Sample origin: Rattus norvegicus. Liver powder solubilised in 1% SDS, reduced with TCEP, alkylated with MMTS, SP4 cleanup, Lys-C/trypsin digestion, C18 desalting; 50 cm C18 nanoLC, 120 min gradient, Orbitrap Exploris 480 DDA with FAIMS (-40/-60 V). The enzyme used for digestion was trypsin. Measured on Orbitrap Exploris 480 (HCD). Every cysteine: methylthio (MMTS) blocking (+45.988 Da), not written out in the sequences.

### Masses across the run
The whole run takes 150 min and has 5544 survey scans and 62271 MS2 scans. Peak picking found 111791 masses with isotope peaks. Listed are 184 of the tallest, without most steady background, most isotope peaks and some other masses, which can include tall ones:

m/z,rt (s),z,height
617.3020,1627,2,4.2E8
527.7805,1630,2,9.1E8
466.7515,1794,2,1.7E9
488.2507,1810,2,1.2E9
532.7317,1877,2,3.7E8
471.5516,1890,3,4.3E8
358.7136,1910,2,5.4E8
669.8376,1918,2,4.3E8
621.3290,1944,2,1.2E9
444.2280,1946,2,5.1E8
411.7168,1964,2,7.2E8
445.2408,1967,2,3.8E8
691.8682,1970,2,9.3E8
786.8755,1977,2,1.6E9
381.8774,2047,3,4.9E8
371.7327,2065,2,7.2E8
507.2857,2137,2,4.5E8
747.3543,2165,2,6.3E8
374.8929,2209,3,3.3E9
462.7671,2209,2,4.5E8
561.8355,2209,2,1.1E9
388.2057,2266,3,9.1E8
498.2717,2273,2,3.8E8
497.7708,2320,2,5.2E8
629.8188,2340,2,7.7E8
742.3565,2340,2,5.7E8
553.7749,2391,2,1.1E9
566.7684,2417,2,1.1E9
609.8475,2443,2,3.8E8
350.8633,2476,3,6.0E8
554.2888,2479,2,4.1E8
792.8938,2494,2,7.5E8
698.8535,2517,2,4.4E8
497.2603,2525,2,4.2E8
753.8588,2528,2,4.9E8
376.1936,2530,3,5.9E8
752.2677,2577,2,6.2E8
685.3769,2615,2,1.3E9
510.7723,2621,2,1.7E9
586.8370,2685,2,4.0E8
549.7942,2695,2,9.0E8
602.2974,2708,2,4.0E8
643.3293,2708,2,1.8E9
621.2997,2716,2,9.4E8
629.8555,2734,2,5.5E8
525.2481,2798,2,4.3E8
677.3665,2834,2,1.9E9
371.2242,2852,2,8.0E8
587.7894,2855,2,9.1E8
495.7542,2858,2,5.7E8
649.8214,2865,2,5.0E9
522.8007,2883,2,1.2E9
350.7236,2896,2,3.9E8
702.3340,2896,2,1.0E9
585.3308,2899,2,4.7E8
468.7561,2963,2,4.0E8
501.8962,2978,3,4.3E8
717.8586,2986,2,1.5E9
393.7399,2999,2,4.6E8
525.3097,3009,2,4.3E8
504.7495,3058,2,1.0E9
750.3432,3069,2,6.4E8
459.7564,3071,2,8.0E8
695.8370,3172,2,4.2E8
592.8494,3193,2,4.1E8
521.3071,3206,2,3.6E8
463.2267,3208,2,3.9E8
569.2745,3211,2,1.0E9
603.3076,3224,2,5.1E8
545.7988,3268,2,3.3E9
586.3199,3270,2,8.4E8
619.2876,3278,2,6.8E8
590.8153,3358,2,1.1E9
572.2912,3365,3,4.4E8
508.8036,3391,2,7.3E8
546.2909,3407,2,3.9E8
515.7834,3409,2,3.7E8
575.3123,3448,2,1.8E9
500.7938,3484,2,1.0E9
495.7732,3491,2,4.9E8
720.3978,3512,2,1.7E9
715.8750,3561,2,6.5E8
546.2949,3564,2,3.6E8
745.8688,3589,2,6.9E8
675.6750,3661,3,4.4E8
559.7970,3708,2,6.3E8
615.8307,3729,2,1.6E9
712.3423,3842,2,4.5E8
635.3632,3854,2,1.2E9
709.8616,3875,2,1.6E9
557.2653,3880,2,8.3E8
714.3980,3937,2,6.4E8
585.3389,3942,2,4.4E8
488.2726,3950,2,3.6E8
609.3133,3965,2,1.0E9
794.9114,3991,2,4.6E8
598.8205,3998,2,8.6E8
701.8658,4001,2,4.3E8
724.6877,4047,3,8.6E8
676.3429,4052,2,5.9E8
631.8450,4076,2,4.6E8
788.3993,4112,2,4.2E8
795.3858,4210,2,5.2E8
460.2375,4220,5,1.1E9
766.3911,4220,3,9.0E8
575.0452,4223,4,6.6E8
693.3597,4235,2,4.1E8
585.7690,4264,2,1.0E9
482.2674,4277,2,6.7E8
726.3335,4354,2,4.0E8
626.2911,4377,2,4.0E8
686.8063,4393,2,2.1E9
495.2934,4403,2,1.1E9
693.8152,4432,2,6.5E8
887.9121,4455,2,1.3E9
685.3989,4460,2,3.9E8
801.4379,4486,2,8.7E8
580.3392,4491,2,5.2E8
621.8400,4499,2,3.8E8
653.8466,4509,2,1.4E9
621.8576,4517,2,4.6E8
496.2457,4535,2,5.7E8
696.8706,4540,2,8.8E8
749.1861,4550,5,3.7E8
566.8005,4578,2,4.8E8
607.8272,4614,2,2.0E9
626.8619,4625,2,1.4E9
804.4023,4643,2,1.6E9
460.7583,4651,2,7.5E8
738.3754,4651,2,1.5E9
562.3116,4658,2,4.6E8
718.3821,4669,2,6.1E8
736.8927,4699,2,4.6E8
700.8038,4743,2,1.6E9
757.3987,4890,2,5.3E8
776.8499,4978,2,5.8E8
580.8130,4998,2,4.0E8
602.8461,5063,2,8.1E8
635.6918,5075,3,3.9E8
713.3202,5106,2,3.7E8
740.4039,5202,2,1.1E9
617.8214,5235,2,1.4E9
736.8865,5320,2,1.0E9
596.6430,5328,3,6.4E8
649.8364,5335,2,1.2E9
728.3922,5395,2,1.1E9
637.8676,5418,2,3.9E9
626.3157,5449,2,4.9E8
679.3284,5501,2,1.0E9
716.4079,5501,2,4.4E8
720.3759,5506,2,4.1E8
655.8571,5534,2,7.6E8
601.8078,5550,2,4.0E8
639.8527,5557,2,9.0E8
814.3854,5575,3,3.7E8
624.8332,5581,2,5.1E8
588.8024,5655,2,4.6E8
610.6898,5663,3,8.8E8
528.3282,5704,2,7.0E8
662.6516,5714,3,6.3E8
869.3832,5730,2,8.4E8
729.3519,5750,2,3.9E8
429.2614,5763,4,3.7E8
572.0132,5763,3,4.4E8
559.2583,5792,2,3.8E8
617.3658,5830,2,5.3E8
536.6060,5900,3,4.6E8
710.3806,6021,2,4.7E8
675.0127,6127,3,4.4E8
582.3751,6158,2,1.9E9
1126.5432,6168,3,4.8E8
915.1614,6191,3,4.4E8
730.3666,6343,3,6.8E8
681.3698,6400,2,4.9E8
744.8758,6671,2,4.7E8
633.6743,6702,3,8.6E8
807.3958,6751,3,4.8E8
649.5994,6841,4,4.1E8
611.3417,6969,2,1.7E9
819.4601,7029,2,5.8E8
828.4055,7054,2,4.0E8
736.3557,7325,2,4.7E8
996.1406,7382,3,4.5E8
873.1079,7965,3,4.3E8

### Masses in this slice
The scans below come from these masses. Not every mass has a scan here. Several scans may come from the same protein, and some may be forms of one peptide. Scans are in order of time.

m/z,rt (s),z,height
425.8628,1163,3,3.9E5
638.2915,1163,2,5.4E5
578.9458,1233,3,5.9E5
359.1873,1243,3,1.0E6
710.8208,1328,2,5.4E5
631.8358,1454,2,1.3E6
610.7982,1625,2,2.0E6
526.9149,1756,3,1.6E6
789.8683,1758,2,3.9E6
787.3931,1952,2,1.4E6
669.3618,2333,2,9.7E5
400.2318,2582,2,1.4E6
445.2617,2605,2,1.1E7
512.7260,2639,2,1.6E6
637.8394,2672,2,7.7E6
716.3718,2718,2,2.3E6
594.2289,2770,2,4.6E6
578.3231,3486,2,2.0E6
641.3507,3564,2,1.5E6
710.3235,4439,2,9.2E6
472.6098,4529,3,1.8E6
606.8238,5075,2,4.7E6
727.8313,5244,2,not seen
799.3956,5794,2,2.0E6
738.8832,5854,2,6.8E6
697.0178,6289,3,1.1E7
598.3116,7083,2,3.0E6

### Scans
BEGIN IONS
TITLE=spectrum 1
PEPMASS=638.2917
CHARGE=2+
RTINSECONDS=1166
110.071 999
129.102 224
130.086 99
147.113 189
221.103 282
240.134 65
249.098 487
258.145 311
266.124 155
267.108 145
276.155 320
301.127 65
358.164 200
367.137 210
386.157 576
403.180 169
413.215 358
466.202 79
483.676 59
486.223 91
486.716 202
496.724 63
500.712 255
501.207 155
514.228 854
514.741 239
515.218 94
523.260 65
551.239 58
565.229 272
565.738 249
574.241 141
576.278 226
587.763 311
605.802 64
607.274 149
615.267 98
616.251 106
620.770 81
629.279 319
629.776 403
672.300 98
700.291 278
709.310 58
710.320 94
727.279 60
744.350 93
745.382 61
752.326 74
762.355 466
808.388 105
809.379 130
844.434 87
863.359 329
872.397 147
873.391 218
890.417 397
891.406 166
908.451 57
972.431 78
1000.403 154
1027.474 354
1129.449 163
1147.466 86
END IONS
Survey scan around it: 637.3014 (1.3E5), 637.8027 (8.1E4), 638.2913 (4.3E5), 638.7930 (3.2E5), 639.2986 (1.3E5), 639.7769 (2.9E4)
Suggested sequence: [Gln->pyro-Glu]-QHHQWYHEK, 99%
Protein: 3-oxo-5-alpha-steroid 4-dehydrogenase 1 (Srd5a1, P24008)
Assigned peaks: 110.07 is Imm-H; 129.10 is y1-H2O; 130.09 is y1-NH3; 147.11 is y1; 221.10 is a2; 249.10 is b2; 258.15 is y2-H2O; 266.12 is int(HQ); 267.11 is int(HE); 276.16 is y2; 301.13 is int(YH); 358.16 is a3; 386.16 is b3; 413.22 is y3; 500.71 is b7 2+; 565.23 is b8 2+; 576.28 is y4; 615.27 is int(HQWY); 616.25 is int(WYHE); 629.28 is p-H2O 2+; 629.78 is p-NH3 2+; 672.30 is a5; 700.29 is b5; 744.35 is y5-H2O; 762.36 is y5; 863.36 is b6; 872.40 is y6-H2O; 873.39 is y6-NH3; 890.42 is y6; 1027.47 is y7; 1129.45 is b8

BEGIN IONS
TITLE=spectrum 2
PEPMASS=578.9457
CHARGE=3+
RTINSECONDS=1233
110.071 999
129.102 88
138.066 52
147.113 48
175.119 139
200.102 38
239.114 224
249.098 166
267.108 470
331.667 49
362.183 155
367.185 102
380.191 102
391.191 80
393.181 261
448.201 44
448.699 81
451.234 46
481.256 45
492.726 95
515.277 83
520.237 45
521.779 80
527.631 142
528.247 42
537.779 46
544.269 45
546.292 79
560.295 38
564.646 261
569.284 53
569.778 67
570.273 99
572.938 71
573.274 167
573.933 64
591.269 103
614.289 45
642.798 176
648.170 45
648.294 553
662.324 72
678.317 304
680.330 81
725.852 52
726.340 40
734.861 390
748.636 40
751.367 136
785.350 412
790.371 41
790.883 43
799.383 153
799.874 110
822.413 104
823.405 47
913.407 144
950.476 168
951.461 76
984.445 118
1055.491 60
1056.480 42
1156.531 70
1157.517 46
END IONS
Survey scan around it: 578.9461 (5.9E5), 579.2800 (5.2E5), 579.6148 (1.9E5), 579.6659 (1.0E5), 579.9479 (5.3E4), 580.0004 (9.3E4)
Suggested sequence: HELAGATAAQHGAESER, 99%
Protein: Nuclear mitotic apparatus protein 1 (Numa1, F1LW91)
Assigned peaks: 110.07 is Imm-H; 175.12 is y1; 200.10 is int(AQ); 239.11 is a2; 249.10 is b2-H2O; 267.11 is b2; 331.67 is b7-H2O 2+; 362.18 is b3-H2O; 367.19 is b8-H2O 2+; 380.19 is b3; 391.19 is y3; 393.18 is y7 2+; 448.20 is y8-H2O 2+; 448.70 is y8-NH3 2+; 451.23 is b4; 492.73 is y9 2+; 520.24 is y4; 528.25 is y10 2+; 544.27 is b11 2+; 572.94 is p-H2O 3+; 573.27 is p-NH3 3+; 591.27 is y5; 614.29 is y12 2+; 642.80 is y13 2+; 648.29 is y6; 662.32 is b7-H2O; 678.32 is y14 2+; 680.33 is b7; 725.85 is y15-H2O 2+; 726.34 is y15-NH3 2+; 734.86 is y15 2+; 751.37 is b8; 785.35 is y7; 790.37 is y16-H2O 2+; 799.38 is y16 2+; 822.41 is b9; 913.41 is y8; 950.48 is b10; 984.45 is y9; 1055.49 is y10; 1156.53 is y11

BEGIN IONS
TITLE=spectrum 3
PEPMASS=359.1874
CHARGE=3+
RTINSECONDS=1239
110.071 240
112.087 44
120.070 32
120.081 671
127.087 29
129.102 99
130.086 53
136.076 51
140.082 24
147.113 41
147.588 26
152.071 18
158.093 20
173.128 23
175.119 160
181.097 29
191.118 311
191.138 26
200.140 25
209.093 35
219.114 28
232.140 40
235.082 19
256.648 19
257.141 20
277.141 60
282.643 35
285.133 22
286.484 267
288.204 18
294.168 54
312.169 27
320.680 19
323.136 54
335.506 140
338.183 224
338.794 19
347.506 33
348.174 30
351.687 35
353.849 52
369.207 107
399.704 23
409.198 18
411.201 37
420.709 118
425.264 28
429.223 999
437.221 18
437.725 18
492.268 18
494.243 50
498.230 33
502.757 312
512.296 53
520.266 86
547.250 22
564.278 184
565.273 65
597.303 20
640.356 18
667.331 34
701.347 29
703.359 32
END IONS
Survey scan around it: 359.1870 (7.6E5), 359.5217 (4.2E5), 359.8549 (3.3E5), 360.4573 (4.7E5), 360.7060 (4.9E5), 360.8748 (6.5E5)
Suggested sequence: AFHRPEYR, 95%
Protein: Plasma kallikrein (Klkb1, P14272)
Assigned peaks: 110.07 is Imm-H; 112.09 is Imm-R-NH3; 120.08 is Imm-F; 136.08 is Imm-Y; 158.09 is y1-NH3; 175.12 is y1; 191.12 is a2; 219.11 is b2; 257.14 is int(FH-CO); 282.64 is y4 2+; 285.13 is int(FH); 286.48 is y6 3+; 294.17 is int(HR); 335.51 is y7 3+; 338.18 is y2; 351.69 is y5-H2O 2+; 420.71 is y6-NH3 2+; 429.22 is y6 2+; 494.24 is y7-NH3 2+; 502.76 is y7 2+; 520.27 is int(HRPE); 547.25 is y4-NH3; 564.28 is y4; 703.36 is y5-NH3

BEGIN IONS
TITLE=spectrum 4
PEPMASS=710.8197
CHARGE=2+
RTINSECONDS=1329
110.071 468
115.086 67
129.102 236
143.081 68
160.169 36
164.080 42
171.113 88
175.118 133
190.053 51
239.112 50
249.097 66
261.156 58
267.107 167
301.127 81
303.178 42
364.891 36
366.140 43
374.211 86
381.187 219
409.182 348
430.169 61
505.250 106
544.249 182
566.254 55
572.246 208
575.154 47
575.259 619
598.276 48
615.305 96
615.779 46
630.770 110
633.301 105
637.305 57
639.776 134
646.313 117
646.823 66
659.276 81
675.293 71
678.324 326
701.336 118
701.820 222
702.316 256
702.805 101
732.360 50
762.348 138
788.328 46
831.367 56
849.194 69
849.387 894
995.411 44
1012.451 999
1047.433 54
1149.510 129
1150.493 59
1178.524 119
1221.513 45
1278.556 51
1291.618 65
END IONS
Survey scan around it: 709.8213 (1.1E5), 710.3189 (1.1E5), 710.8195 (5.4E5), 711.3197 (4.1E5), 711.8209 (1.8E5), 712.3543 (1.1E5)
Suggested sequence: AAEHYSEQMAQR, 99%
Protein: RCG28487 (Gbp7, A6HW64)
Assigned peaks: 110.07 is Imm-H; 115.09 is a2; 143.08 is b2; 175.12 is y1; 239.11 is int(EH-CO); 249.10 is int(EH-H2O); 267.11 is int(EH); 301.13 is int(HY); 303.18 is y2; 374.21 is y3; 381.19 is a4; 409.18 is b4; 430.17 is int(EHY); 505.25 is y4; 544.25 is a5; 566.25 is y9-H2O 2+; 572.25 is b5; 575.26 is y9 2+; 630.77 is y10-H2O 2+; 639.78 is y10 2+; 659.28 is b6; 675.29 is y11 2+; 701.82 is p-H2O 2+; 702.32 is p-NH3 2+; 762.35 is y6; 788.33 is b7; 831.37 is y7-H2O; 849.39 is y7; 995.41 is y8-NH3; 1012.45 is y8; 1047.43 is b9; 1149.51 is y9; 1278.56 is y10

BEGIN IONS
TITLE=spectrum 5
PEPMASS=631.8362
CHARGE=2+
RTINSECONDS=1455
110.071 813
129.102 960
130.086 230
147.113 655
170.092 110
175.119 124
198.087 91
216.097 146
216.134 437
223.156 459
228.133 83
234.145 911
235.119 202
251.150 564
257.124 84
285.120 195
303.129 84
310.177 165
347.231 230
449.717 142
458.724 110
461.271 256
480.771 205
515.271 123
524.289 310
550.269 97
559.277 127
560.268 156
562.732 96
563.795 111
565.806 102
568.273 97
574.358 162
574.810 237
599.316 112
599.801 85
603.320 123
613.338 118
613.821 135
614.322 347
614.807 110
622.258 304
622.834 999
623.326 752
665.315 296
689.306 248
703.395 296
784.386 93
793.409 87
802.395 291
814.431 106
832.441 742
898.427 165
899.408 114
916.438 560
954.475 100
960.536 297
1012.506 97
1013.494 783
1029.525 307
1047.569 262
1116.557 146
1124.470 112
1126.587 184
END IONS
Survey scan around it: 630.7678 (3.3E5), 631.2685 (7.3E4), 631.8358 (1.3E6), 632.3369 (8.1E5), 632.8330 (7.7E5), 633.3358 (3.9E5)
Suggested sequence: GGTSKEEINLSK, 99%
Protein: Carboxylesterase 1E (Ces1e, Q63108)
Assigned peaks: 129.10 is y1-H2O; 130.09 is y1-NH3; 147.11 is y1; 198.09 is b3-H2O; 216.10 is b3; 216.13 is y2-H2O; 228.13 is int(IN); 234.15 is y2; 285.12 is b4-H2O; 303.13 is b4; 347.23 is y3; 449.72 is b9-H2O 2+; 458.72 is b9 2+; 461.27 is y4; 480.77 is y8 2+; 515.27 is b10 2+; 524.29 is y9 2+; 550.27 is b11-NH3 2+; 560.27 is b6; 565.81 is y10-H2O 2+; 574.36 is y5; 574.81 is y10 2+; 603.32 is y11 2+; 622.83 is p-H2O 2+; 623.33 is p-NH3 2+; 689.31 is b7; 703.40 is y6; 784.39 is b8-H2O; 802.40 is b8; 814.43 is y7-H2O; 832.44 is y7; 898.43 is b9-H2O; 899.41 is b9-NH3; 916.44 is b9; 960.54 is y8; 1012.51 is b10-NH3; 1029.53 is b10; 1047.57 is y9; 1116.56 is b11

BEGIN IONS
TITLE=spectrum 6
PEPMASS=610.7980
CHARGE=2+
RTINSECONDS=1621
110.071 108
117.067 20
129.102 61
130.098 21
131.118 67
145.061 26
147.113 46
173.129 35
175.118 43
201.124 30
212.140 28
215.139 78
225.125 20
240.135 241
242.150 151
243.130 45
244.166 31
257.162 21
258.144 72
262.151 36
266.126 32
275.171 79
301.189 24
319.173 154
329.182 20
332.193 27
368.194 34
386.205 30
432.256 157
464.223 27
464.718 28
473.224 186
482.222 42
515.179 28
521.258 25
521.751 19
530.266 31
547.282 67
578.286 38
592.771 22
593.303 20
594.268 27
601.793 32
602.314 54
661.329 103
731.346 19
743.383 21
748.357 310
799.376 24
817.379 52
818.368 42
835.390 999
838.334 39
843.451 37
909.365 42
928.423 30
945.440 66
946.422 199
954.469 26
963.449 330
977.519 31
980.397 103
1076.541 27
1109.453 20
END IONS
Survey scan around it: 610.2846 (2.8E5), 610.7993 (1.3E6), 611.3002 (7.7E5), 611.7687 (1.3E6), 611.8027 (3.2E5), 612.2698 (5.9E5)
Suggested sequence: GSLQSSNDLGSR, 99%
Protein: C-type lectin domain family 4 member F (Clec4f, P10716)
Assigned peaks: 117.07 is a2; 145.06 is b2; 173.13 is int(SL-CO); 175.12 is y1; 201.12 is int(SL); 240.14 is b3-H2O; 242.15 is int(LQ); 258.14 is b3; 262.15 is y2; 319.17 is y3; 329.18 is int(SLQ); 368.19 is b4-H2O; 386.21 is b4; 432.26 is y4; 473.22 is y9-H2O 2+; 482.22 is y9 2+; 530.27 is y5-NH3; 547.28 is y5; 601.79 is p-H2O 2+; 661.33 is y6; 748.36 is y7; 817.38 is y8-H2O; 818.37 is y8-NH3; 835.39 is y8; 945.44 is y9-H2O; 946.42 is y9-NH3; 963.45 is y9; 1076.54 is y10

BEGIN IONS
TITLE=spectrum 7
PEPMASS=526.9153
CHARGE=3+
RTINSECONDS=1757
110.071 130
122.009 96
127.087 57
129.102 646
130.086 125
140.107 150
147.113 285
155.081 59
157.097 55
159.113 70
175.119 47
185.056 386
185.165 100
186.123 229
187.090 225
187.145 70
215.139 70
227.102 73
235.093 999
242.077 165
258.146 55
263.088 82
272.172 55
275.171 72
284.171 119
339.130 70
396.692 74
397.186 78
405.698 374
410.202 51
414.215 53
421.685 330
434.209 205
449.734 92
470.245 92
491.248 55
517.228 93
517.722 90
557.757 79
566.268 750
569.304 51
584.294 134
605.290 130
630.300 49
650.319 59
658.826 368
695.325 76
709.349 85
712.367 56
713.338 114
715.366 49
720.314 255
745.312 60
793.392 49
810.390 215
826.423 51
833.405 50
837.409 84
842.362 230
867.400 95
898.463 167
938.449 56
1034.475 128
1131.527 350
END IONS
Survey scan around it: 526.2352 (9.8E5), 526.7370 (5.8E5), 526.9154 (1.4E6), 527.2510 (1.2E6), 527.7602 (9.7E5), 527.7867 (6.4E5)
Suggested sequence: CIGKPGGSLDNSEQK, 99%
Protein: Mitochondrial import inner membrane translocase subunit Tim13 (Timm13, P62076)
Assigned peaks: 122.01 is a1; 127.09 is int(PG-CO); 129.10 is y1-H2O; 130.09 is y1-NH3; 147.11 is y1; 155.08 is int(PG); 186.12 is int(GK); 235.09 is a2; 258.15 is y2-NH3; 263.09 is b2; 275.17 is y2; 491.25 is y4; 557.76 is y11-NH3 2+; 566.27 is y11 2+; 605.29 is y5; 650.32 is y13-NH3 2+; 658.83 is y13 2+; 715.37 is y14 2+; 720.31 is y6; 833.41 is y7; 1034.48 is y10; 1131.53 is y11

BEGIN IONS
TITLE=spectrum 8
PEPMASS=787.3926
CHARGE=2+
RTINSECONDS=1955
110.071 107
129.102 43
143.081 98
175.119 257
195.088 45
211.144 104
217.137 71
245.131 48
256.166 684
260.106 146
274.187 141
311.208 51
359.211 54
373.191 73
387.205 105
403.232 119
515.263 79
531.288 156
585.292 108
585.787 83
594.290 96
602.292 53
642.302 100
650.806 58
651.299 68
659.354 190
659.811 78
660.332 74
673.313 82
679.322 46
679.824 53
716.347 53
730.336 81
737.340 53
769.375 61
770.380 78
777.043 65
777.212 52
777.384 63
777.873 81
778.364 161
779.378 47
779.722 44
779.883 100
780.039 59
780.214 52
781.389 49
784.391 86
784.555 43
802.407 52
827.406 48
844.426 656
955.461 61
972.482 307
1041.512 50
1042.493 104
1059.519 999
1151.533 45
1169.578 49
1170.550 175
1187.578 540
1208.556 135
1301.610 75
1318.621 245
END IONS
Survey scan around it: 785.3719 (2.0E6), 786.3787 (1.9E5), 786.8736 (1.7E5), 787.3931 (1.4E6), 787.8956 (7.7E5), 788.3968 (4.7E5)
Suggested sequence: AALMQSQGQQQEVR, 99%
Protein: Nuclear mitotic apparatus protein 1 (Numa1, F1LW91)
Assigned peaks: 143.08 is b2; 175.12 is y1; 217.14 is int(LM-CO); 245.13 is int(LM); 256.17 is b3; 260.11 is int(MQ); 274.19 is y2; 359.21 is a4; 373.19 is int(LMQ); 387.21 is b4; 403.23 is y3; 515.26 is b5; 531.29 is y4; 585.29 is y10-H2O 2+; 594.29 is y10 2+; 602.29 is b6; 650.81 is y11-H2O 2+; 651.30 is y11-NH3 2+; 659.35 is y5; 659.81 is y11 2+; 716.35 is y12 2+; 769.38 is b8-H2O; 770.38 is y6-NH3; 827.41 is y7-NH3; 844.43 is y7; 955.46 is y8-NH3; 972.48 is y8; 1041.51 is y9-H2O; 1042.49 is y9-NH3; 1059.52 is y9; 1169.58 is y10-H2O; 1170.55 is y10-NH3; 1187.58 is y10; 1318.62 is y11

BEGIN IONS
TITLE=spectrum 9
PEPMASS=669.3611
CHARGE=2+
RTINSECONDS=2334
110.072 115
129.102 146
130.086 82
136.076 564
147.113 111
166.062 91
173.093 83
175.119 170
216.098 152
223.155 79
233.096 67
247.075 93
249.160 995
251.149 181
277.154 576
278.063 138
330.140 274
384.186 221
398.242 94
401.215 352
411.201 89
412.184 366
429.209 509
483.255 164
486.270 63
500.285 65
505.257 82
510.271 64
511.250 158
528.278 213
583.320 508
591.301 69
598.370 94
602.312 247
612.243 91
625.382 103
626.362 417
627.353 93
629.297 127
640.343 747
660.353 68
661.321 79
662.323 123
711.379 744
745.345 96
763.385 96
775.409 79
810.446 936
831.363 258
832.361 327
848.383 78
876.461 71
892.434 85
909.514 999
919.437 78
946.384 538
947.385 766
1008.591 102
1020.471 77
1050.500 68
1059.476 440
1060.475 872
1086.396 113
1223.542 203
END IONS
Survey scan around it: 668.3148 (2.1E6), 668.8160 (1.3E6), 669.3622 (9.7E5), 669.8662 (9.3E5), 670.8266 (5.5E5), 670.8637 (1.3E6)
Suggested sequence: SGANVVVAGPPNAGK, 99%
Protein: 5-taurinomethyluridine-[tRNA] synthase subunit GTPB3, mitochondrial (Gtpbp3, Q5PQQ1)
Assigned peaks: 129.10 is y1-H2O; 130.09 is y1-NH3; 147.11 is y1; 216.10 is b3; 330.14 is b4; 401.22 is a5; 411.20 is b5-H2O; 412.18 is b5-NH3; 429.21 is b5; 486.27 is y5; 500.29 is a6; 510.27 is b6-H2O; 511.25 is b6-NH3; 528.28 is b6; 583.32 is y6; 627.35 is b7; 640.34 is y7; 660.35 is p-H2O 2+; 711.38 is y8; 810.45 is y9; 909.51 is y10; 1008.59 is y11

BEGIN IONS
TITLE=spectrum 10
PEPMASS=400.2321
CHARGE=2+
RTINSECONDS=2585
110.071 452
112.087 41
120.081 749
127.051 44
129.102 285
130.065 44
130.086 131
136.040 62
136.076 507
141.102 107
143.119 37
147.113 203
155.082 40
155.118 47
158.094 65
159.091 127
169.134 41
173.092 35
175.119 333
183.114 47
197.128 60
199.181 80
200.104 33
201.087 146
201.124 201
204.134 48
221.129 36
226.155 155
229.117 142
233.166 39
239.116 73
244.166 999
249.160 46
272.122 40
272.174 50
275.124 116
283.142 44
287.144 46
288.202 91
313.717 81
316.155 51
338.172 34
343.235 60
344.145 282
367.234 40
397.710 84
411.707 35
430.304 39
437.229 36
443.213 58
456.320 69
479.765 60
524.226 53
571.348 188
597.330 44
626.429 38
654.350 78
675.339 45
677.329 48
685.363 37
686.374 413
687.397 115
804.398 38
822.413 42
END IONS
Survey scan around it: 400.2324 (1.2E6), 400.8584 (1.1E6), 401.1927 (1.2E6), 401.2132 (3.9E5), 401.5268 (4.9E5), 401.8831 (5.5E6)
Suggested sequence: IDDLVPK, 99%
Protein: Alpha-1,3/1,6-mannosyltransferase ALG2 (Alg2, A6KJG8)
Assigned peaks: 129.10 is y1-H2O; 130.09 is y1-NH3; 147.11 is y1; 201.12 is a2; 226.16 is y2-H2O; 229.12 is b2; 244.17 is y2; 316.16 is a3; 343.24 is y3; 344.15 is b3; 443.21 is int(DDLV); 456.32 is y4; 571.35 is y5; 686.37 is y6

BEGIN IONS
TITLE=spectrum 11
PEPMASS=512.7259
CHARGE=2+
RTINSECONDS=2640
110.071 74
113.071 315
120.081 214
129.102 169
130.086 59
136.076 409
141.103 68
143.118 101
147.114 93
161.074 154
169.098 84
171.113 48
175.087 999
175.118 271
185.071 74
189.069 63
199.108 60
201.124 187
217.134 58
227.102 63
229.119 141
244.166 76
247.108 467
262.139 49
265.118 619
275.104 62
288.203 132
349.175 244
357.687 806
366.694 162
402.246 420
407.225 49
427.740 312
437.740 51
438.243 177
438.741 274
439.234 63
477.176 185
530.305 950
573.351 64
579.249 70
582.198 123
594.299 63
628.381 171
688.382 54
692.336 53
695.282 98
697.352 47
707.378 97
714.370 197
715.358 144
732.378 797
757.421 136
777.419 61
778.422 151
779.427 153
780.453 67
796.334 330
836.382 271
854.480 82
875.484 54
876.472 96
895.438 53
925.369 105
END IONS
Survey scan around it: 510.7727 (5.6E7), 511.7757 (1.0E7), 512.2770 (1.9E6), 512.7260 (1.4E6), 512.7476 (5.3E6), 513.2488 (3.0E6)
Suggested sequence: VETLECER, 90%
Protein: Nuclear mitotic apparatus protein 1 (Numa1, F1LW91)
Assigned peaks: 175.12 is y1; 201.12 is a2; 229.12 is b2; 582.20 is y4; 695.28 is y5; 796.33 is y6; 925.37 is y7

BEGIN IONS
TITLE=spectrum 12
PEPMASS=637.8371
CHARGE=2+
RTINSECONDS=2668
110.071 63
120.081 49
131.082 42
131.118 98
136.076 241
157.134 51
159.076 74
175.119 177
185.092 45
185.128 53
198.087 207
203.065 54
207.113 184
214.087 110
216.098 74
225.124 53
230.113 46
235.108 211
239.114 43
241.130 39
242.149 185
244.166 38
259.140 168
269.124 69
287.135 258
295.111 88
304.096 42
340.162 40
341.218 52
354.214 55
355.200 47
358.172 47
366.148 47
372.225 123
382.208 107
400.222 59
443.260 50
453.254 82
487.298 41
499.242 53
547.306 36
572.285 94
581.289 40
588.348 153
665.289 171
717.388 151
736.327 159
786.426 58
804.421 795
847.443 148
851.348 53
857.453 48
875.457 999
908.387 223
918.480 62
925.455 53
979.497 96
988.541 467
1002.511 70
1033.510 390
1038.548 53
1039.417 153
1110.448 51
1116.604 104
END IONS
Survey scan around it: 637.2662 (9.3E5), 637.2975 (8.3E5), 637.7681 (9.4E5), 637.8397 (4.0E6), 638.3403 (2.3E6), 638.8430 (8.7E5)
Suggested sequence: GTGALASETQALR, 99%
Protein: C-type lectin domain family 4 member F (Clec4f, P10716)
Assigned peaks: 131.08 is a2; 157.13 is int(AL-CO); 159.08 is b2; 175.12 is y1; 185.13 is int(AL); 198.09 is b3-H2O; 216.10 is b3; 230.11 is int(TQ); 242.15 is int(GAL); 259.14 is a4; 269.12 is b4-H2O; 287.14 is b4; 372.23 is a5; 382.21 is b5-H2O; 400.22 is b5; 487.30 is y4; 588.35 is y5; 717.39 is y6; 804.42 is y7; 857.45 is y8-H2O; 875.46 is y8; 988.54 is y9; 1116.60 is y11

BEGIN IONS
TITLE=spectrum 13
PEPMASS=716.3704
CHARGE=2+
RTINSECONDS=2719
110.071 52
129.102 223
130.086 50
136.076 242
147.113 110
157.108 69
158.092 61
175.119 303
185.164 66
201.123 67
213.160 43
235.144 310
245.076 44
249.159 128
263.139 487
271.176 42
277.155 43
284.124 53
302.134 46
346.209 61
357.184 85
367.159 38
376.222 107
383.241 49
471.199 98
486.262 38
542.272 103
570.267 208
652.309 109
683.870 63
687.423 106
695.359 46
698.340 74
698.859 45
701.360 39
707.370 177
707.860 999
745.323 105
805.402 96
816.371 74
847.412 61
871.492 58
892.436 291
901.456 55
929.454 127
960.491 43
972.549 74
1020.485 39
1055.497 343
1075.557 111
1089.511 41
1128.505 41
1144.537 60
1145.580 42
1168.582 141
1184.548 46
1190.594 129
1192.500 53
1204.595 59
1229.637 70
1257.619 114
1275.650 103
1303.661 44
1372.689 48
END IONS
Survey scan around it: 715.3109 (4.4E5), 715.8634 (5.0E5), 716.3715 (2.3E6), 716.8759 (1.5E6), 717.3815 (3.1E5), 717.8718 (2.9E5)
Suggested sequence: RAEMQEAIQSLR, 99%
Protein: C-type lectin domain family 4 member F (Clec4f, P10716)
Assigned peaks: 157.11 is y1-H2O; 158.09 is y1-NH3; 175.12 is y1; 271.18 is y2-NH3; 357.18 is b3; 471.20 is b4-NH3; 486.26 is y4-NH3; 687.42 is y6; 707.37 is p-H2O 2+; 707.86 is p-NH3 2+; 745.32 is b6; 816.37 is b7; 901.46 is a8; 929.45 is b8; 1075.56 is y9; 1144.54 is b10; 1204.60 is y10; 1229.64 is a11; 1257.62 is b11; 1275.65 is y11

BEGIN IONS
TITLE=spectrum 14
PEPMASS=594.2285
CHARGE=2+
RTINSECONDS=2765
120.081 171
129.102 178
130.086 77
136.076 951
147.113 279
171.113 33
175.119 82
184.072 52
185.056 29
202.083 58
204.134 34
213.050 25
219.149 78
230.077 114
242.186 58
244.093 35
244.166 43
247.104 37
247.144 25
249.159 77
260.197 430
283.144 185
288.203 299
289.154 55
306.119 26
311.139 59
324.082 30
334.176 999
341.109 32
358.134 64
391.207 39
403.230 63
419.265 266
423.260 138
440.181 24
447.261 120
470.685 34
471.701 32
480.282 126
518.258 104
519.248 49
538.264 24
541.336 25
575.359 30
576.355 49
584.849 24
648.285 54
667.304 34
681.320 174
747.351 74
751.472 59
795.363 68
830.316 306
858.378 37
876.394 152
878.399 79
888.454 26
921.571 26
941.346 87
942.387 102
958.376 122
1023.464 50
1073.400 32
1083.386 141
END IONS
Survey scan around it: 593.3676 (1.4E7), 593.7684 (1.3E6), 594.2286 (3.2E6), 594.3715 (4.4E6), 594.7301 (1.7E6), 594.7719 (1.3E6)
Suggested sequence: NDQCYDDIR, 99%
Protein: Coronin (Coro1c, A6J220)
Assigned peaks: 136.08 is Imm-Y; 175.12 is y1; 202.08 is a2; 213.05 is b2-NH3; 230.08 is b2; 288.20 is y2; 341.11 is b3-NH3; 358.13 is b3; 403.23 is y3; 470.69 is y7-H2O 2+; 518.26 is y4; 681.32 is y5; 830.32 is y6; 941.35 is y7-NH3; 958.38 is y7; 1073.40 is y8

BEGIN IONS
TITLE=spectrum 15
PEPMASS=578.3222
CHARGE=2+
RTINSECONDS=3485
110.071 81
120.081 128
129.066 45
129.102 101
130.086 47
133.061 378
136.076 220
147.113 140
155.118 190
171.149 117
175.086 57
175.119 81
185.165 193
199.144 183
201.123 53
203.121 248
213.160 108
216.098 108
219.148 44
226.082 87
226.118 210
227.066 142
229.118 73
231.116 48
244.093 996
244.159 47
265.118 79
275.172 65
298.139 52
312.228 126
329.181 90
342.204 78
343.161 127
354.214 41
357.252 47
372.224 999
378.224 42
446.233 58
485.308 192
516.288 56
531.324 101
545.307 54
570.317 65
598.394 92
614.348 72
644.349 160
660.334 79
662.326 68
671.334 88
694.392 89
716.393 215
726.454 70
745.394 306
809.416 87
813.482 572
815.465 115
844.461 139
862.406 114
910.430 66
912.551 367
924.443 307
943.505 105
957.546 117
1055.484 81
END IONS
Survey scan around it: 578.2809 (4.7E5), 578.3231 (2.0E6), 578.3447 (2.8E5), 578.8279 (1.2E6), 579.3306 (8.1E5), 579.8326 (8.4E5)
Suggested sequence: DQVSQLLPQK, 99%
Protein: Deoxynucleoside triphosphate triphosphohydrolase SAMHD1 (Samhd1, D3Z898)
Assigned peaks: 129.10 is y1-H2O; 130.09 is y1-NH3; 147.11 is y1; 216.10 is a2; 226.08 is b2-H2O; 226.12 is int(PQ); 227.07 is b2-NH3; 244.09 is b2; 275.17 is y2; 329.18 is int(SQL); 343.16 is b3; 354.21 is y3-H2O; 372.22 is y3; 485.31 is y4; 598.39 is y5; 671.33 is b6; 726.45 is y6; 813.48 is y7; 912.55 is y8

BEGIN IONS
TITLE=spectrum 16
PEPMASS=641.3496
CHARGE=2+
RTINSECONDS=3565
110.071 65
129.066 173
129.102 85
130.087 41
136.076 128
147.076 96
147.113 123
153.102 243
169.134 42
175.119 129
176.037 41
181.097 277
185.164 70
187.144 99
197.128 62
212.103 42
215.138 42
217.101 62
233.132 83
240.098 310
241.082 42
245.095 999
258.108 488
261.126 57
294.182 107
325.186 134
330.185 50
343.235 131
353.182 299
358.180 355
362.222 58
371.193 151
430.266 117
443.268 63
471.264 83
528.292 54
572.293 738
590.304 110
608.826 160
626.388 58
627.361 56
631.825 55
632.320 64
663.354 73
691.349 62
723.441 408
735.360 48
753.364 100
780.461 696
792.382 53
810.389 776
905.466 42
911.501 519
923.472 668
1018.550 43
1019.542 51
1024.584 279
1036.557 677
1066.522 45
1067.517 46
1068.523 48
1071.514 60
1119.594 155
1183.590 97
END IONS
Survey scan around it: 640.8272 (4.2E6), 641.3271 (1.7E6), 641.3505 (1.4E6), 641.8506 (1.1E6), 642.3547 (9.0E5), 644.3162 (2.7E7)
Suggested sequence: EQIMGPPVSPVK, 99%
Protein: Deoxynucleoside triphosphate triphosphohydrolase SAMHD1 (Samhd1, D3Z898)
Assigned peaks: 129.10 is y1-H2O; 130.09 is y1-NH3; 147.11 is y1; 240.10 is b2-H2O; 241.08 is b2-NH3; 258.11 is b2; 294.18 is int(PPV); 343.24 is y3; 353.18 is b3-H2O; 362.22 is y7 2+; 371.19 is b3; 430.27 is y4; 626.39 is y6; 723.44 is y7; 753.36 is b7; 780.46 is y8; 911.50 is y9; 1024.58 is y10

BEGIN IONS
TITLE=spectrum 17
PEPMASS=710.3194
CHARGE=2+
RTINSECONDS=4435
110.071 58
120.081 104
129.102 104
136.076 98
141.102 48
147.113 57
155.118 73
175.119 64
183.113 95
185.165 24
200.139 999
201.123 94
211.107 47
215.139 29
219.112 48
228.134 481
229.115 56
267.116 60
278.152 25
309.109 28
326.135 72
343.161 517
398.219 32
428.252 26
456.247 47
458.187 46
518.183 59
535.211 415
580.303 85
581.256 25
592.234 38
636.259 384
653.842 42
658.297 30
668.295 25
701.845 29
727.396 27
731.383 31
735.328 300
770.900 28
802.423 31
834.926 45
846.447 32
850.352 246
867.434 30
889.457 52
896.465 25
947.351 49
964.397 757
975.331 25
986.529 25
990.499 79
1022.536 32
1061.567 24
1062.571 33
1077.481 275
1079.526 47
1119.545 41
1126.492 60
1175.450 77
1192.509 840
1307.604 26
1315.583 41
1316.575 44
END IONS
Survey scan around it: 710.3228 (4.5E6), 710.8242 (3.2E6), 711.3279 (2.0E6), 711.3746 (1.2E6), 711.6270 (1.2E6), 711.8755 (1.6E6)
Suggested sequence: NIDINDVTPNCR, 99%
Protein: 26S proteasome regulatory subunit 8 (Psmc5, P62198)
Assigned peaks: 175.12 is y1; 183.11 is int(VT-H2O); 200.14 is a2; 201.12 is int(VT); 211.11 is b2-NH3; 228.13 is b2; 326.14 is b3-NH3; 343.16 is b3; 428.25 is a4; 456.25 is b4; 458.19 is int(DIND); 518.18 is y4-NH3; 535.21 is y4; 636.26 is y5; 668.30 is b6-NH3; 735.33 is y6; 850.35 is y7; 964.40 is y8; 1077.48 is y9; 1192.51 is y10

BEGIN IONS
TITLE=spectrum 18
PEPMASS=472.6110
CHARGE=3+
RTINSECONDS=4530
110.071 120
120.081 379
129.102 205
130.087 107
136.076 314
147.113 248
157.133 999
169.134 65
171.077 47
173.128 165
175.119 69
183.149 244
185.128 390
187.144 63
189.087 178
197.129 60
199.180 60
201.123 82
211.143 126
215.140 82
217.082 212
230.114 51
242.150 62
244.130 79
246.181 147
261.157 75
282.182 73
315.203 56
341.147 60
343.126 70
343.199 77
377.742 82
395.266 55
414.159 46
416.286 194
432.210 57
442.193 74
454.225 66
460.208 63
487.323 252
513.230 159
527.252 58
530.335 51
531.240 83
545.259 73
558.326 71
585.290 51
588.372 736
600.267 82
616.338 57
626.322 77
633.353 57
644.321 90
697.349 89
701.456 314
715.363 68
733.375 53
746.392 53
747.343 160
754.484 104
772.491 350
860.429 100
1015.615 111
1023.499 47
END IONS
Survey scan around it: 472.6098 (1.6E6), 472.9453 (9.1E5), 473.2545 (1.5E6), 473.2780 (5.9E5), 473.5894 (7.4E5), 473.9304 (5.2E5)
Suggested sequence: AISESGVALTAGLVK, 99%
Protein: Carboxylesterase 1E (Ces1e, Q63108)
Assigned peaks: 129.10 is y1-H2O; 130.09 is y1-NH3; 147.11 is y1; 157.13 is a2; 173.13 is int(IS-CO); 185.13 is b2; 187.14 is int(LT-CO); 189.09 is int(SE-CO); 197.13 is int(LT-H2O); 201.12 is int(IS); 215.14 is int(LT); 217.08 is int(SE); 230.11 is int(TAG); 242.15 is int(AGL); 244.13 is int(SGV); 246.18 is y2; 343.20 is int(LTAG); 377.74 is y8-H2O 2+; 416.29 is y4; 487.32 is y5; 545.26 is b6; 588.37 is y6; 644.32 is b7; 697.35 is b8-H2O; 701.46 is y7; 715.36 is b8; 754.48 is y8-H2O; 772.49 is y8; 1015.62 is y11

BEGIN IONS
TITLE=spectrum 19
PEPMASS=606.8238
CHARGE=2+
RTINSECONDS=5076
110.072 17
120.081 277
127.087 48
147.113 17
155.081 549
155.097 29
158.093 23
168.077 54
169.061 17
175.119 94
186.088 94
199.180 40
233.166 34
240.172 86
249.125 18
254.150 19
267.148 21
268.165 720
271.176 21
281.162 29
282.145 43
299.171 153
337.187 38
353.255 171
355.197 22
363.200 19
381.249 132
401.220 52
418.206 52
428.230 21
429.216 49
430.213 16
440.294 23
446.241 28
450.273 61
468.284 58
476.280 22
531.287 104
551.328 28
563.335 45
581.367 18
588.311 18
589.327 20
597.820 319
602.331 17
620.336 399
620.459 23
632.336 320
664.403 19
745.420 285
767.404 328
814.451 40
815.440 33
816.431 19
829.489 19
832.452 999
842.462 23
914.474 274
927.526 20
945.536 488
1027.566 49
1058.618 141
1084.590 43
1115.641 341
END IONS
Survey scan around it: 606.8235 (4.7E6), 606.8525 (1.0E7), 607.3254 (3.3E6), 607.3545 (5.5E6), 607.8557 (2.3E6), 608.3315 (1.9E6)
Suggested sequence: QGLFFGSLTSR, 99%
Protein: Mitochondrial import inner membrane translocase subunit TIM50 (Timm50, D3ZJX5)
Assigned peaks: 120.08 is Imm-F; 158.09 is a2; 168.08 is b2-H2O; 169.06 is b2-NH3; 175.12 is y1; 186.09 is b2; 271.18 is a3; 281.16 is b3-H2O; 282.15 is b3-NH3; 299.17 is b3; 363.20 is y3; 428.23 is b4-H2O; 429.22 is b4-NH3; 446.24 is b4; 476.28 is y4; 597.82 is p-H2O 2+; 602.33 is y6-H2O; 620.34 is y6; 767.40 is y7; 914.47 is y8; 1027.57 is y9; 1084.59 is y10

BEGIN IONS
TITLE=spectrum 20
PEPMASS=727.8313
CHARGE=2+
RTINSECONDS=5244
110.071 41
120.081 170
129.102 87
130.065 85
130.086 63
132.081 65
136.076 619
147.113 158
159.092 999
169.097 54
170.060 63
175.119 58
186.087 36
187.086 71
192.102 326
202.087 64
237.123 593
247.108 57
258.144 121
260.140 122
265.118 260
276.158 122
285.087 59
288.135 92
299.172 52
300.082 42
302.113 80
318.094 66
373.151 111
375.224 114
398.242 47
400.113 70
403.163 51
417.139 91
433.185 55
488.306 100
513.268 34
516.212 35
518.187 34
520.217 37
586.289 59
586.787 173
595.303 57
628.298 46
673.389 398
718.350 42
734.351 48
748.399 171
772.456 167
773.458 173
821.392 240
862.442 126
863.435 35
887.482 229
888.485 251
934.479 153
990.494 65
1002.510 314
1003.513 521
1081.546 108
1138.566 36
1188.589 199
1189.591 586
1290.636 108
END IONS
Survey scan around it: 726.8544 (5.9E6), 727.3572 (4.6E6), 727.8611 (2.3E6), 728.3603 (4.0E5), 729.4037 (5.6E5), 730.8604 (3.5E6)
Suggested sequence: DSDFQNPFTIDR, 90%
Protein: Coiled-coil domain-containing protein 134 (Ccdc134, Q5M862)
Assigned peaks: 120.08 is Imm-F; 175.12 is y1; 300.08 is b3-H2O; 318.09 is b3; 748.40 is y6; 862.44 is y7; 990.49 is y8
Likely co-fragmented peptide: YTWDDVGQLVEK, 2+, precursor 726.85. Ions: 147.11 is y1; 265.12 is b2; 276.16 is y2; 375.22 is y3; 488.31 is y4; 673.39 is y6; 772.46 is y7; 887.48 is y8; 1002.51 is y9; 1188.59 is y10

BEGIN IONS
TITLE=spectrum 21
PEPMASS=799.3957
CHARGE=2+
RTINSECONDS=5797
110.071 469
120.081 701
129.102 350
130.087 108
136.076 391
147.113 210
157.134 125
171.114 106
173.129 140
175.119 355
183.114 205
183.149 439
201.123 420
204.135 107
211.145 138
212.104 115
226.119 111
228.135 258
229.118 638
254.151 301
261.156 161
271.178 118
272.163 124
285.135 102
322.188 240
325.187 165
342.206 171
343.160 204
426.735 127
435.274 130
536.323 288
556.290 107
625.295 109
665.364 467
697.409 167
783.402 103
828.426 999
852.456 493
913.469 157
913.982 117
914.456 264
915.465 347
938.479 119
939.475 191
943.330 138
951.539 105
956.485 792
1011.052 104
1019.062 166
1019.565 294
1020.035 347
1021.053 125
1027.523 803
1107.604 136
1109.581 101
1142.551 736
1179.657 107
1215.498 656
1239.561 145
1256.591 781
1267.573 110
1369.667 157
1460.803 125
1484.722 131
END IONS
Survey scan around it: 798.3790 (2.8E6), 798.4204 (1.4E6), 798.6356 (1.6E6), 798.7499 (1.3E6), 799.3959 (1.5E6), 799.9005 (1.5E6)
Suggested sequence: LDLNDAQYETLFR, 99%
Protein: Gamma-glutamyl hydrolase (Ggh, Q62867)
Assigned peaks: 120.08 is Imm-F; 136.08 is Imm-Y; 175.12 is y1; 201.12 is a2; 228.14 is int(LN); 229.12 is b2; 322.19 is y2; 342.21 is b3; 343.16 is int(DLN); 435.27 is y3; 536.32 is y4; 665.36 is y5; 828.43 is y6; 938.48 is y7-H2O; 956.49 is y7; 1027.52 is y8; 1142.55 is y9; 1239.56 is y10-NH3; 1256.59 is y10; 1369.67 is y11

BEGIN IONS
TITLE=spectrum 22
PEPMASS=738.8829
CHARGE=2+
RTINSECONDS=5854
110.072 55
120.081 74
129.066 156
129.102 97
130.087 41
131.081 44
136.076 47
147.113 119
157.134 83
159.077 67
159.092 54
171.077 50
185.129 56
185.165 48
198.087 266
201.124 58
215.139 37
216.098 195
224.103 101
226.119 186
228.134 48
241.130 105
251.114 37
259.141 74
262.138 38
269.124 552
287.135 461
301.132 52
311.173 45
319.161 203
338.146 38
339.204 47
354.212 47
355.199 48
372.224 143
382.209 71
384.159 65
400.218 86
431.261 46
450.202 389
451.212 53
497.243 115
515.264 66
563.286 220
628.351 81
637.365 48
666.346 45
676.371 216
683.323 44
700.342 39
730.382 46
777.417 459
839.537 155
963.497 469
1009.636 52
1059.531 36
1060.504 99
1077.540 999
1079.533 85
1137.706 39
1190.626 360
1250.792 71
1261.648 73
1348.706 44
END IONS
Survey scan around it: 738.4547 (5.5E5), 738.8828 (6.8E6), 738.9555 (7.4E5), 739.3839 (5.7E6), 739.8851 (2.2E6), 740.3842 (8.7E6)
Suggested sequence: GASAINWTLIMGDK, 99%
Protein: 10-formyltetrahydrofolate dehydrogenase (Aldh1l2, A0A8I5ZRH3)
Assigned peaks: 129.07 is b2; 129.10 is y1-H2O; 130.09 is y1-NH3; 131.08 is int(AS-CO); 147.11 is y1; 157.13 is int(AI-CO); 159.08 is int(AS); 159.09 is Imm-W; 185.13 is int(AI); 198.09 is b3-H2O; 215.14 is int(TL); 216.10 is b3; 228.13 is int(IN); 259.14 is a4; 262.14 is y2; 269.12 is b4-H2O; 287.14 is b4; 301.13 is int(NW); 319.16 is y3; 372.22 is a5; 382.21 is b5-H2O; 400.22 is b5; 450.20 is y4; 515.26 is int(INWT); 563.29 is y5; 676.37 is y6; 700.34 is b7; 777.42 is y7; 963.50 is y8; 1059.53 is y9-H2O; 1060.50 is y9-NH3; 1077.54 is y9; 1190.63 is y10

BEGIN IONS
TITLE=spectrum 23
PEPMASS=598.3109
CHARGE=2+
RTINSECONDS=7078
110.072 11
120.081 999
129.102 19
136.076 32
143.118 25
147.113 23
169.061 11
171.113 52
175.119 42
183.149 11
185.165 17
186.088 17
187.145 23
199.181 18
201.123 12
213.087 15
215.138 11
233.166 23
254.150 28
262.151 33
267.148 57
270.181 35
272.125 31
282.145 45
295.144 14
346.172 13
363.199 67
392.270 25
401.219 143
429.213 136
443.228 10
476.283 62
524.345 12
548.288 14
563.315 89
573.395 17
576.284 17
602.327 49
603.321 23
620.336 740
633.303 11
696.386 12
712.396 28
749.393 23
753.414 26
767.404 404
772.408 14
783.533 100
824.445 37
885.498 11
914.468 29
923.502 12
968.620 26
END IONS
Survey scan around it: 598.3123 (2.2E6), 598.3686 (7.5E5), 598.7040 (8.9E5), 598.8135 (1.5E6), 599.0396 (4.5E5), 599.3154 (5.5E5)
Against scan 19, the neutral mass is about 17.03 Da lighter. Recurring here: that scan's y1, y3, y4, y6, y7 and y8. Moved by the same mass: scan 19's b2 to 169.06, b3 to 282.15, b4 to 429.21.
Suggested sequence: [Gln->pyro-Glu]-QGLFFGSLTSR, 99%
Protein: Mitochondrial import inner membrane translocase subunit TIM50 (Timm50, D3ZJX5)
Assigned peaks: 120.08 is Imm-F; 169.06 is b2; 175.12 is y1; 187.15 is int(LT-CO); 201.12 is int(SL); 215.14 is int(LT); 254.15 is a3; 262.15 is y2; 267.15 is int(FF-CO); 282.15 is b3; 295.14 is int(FF); 346.17 is y3-NH3; 363.20 is y3; 401.22 is a4; 429.21 is b4; 476.28 is y4; 548.29 is a5; 563.32 is y5; 576.28 is b5; 602.33 is y6-H2O; 620.34 is y6; 633.30 is b6; 749.39 is y7-H2O; 767.40 is y7; 914.47 is y8
Likely co-fragmented peptide: VAVLGASGGIGQPLSLLLK, 3+, precursor 598.37. Ions: 147.11 is y1; 171.11 is b2; 270.18 is b3; 573.40 is y5; 712.40 is b9; 783.53 is y7; 968.62 is y9

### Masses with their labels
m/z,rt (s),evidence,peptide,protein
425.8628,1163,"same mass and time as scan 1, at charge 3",[Gln->pyro-Glu]-QHHQWYHEK,Srd5a1
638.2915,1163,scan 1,[Gln->pyro-Glu]-QHHQWYHEK,Srd5a1
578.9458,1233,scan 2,HELAGATAAQHGAESER,Numa1
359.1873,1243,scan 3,AFHRPEYR,Klkb1
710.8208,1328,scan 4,AAEHYSEQMAQR,Gbp7
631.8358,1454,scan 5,GGTSKEEINLSK,Ces1e
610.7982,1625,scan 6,GSLQSSNDLGSR,Clec4f
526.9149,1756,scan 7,CIGKPGGSLDNSEQK,Timm13
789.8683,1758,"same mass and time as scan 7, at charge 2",CIGKPGGSLDNSEQK,Timm13
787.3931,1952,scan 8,AALMQSQGQQQEVR,Numa1
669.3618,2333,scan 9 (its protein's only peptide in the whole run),SGANVVVAGPPNAGK,Gtpbp3 (rests on one peptide)
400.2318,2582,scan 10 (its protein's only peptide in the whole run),IDDLVPK,Alg2 (rests on one peptide)
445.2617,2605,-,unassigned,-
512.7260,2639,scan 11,VETLECER,Numa1
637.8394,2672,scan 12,GTGALASETQALR,Clec4f
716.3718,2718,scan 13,RAEMQEAIQSLR,Clec4f
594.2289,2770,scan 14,NDQCYDDIR,Coro1c
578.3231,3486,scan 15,DQVSQLLPQK,Samhd1
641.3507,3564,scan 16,EQIMGPPVSPVK,Samhd1
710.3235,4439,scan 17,NIDINDVTPNCR,Psmc5
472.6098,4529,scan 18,AISESGVALTAGLVK,Ces1e
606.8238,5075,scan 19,QGLFFGSLTSR,Timm50
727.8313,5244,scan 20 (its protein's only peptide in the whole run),DSDFQNPFTIDR,Ccdc134 (rests on one peptide)
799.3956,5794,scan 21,LDLNDAQYETLFR,Ggh
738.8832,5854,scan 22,GASAINWTLIMGDK,Aldh1l2
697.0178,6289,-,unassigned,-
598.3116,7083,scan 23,[Gln->pyro-Glu]-QGLFFGSLTSR,Timm50

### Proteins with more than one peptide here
- Scans 2, 8 and 11: 3 peptides of Nuclear mitotic apparatus protein 1 (Numa1, F1LW91). These scans cover residues 434-441, 781-797 and 973-986 of its 2106 residues.
- Scans 5 and 18: 2 peptides of Carboxylesterase 1E (Ces1e, Q63108). These scans cover residues 243-257 and 481-492 of its 561 residues.
- Scans 6, 12 and 13: 3 peptides of C-type lectin domain family 4 member F (Clec4f, P10716). These scans cover residues 100-111, 160-172 and 233-244 of its 550 residues.
- Scans 15 and 16: 2 peptides of Deoxynucleoside triphosphate triphosphohydrolase SAMHD1 (Samhd1, D3Z898). These scans cover residues 269-280 and 539-548 of its 620 residues.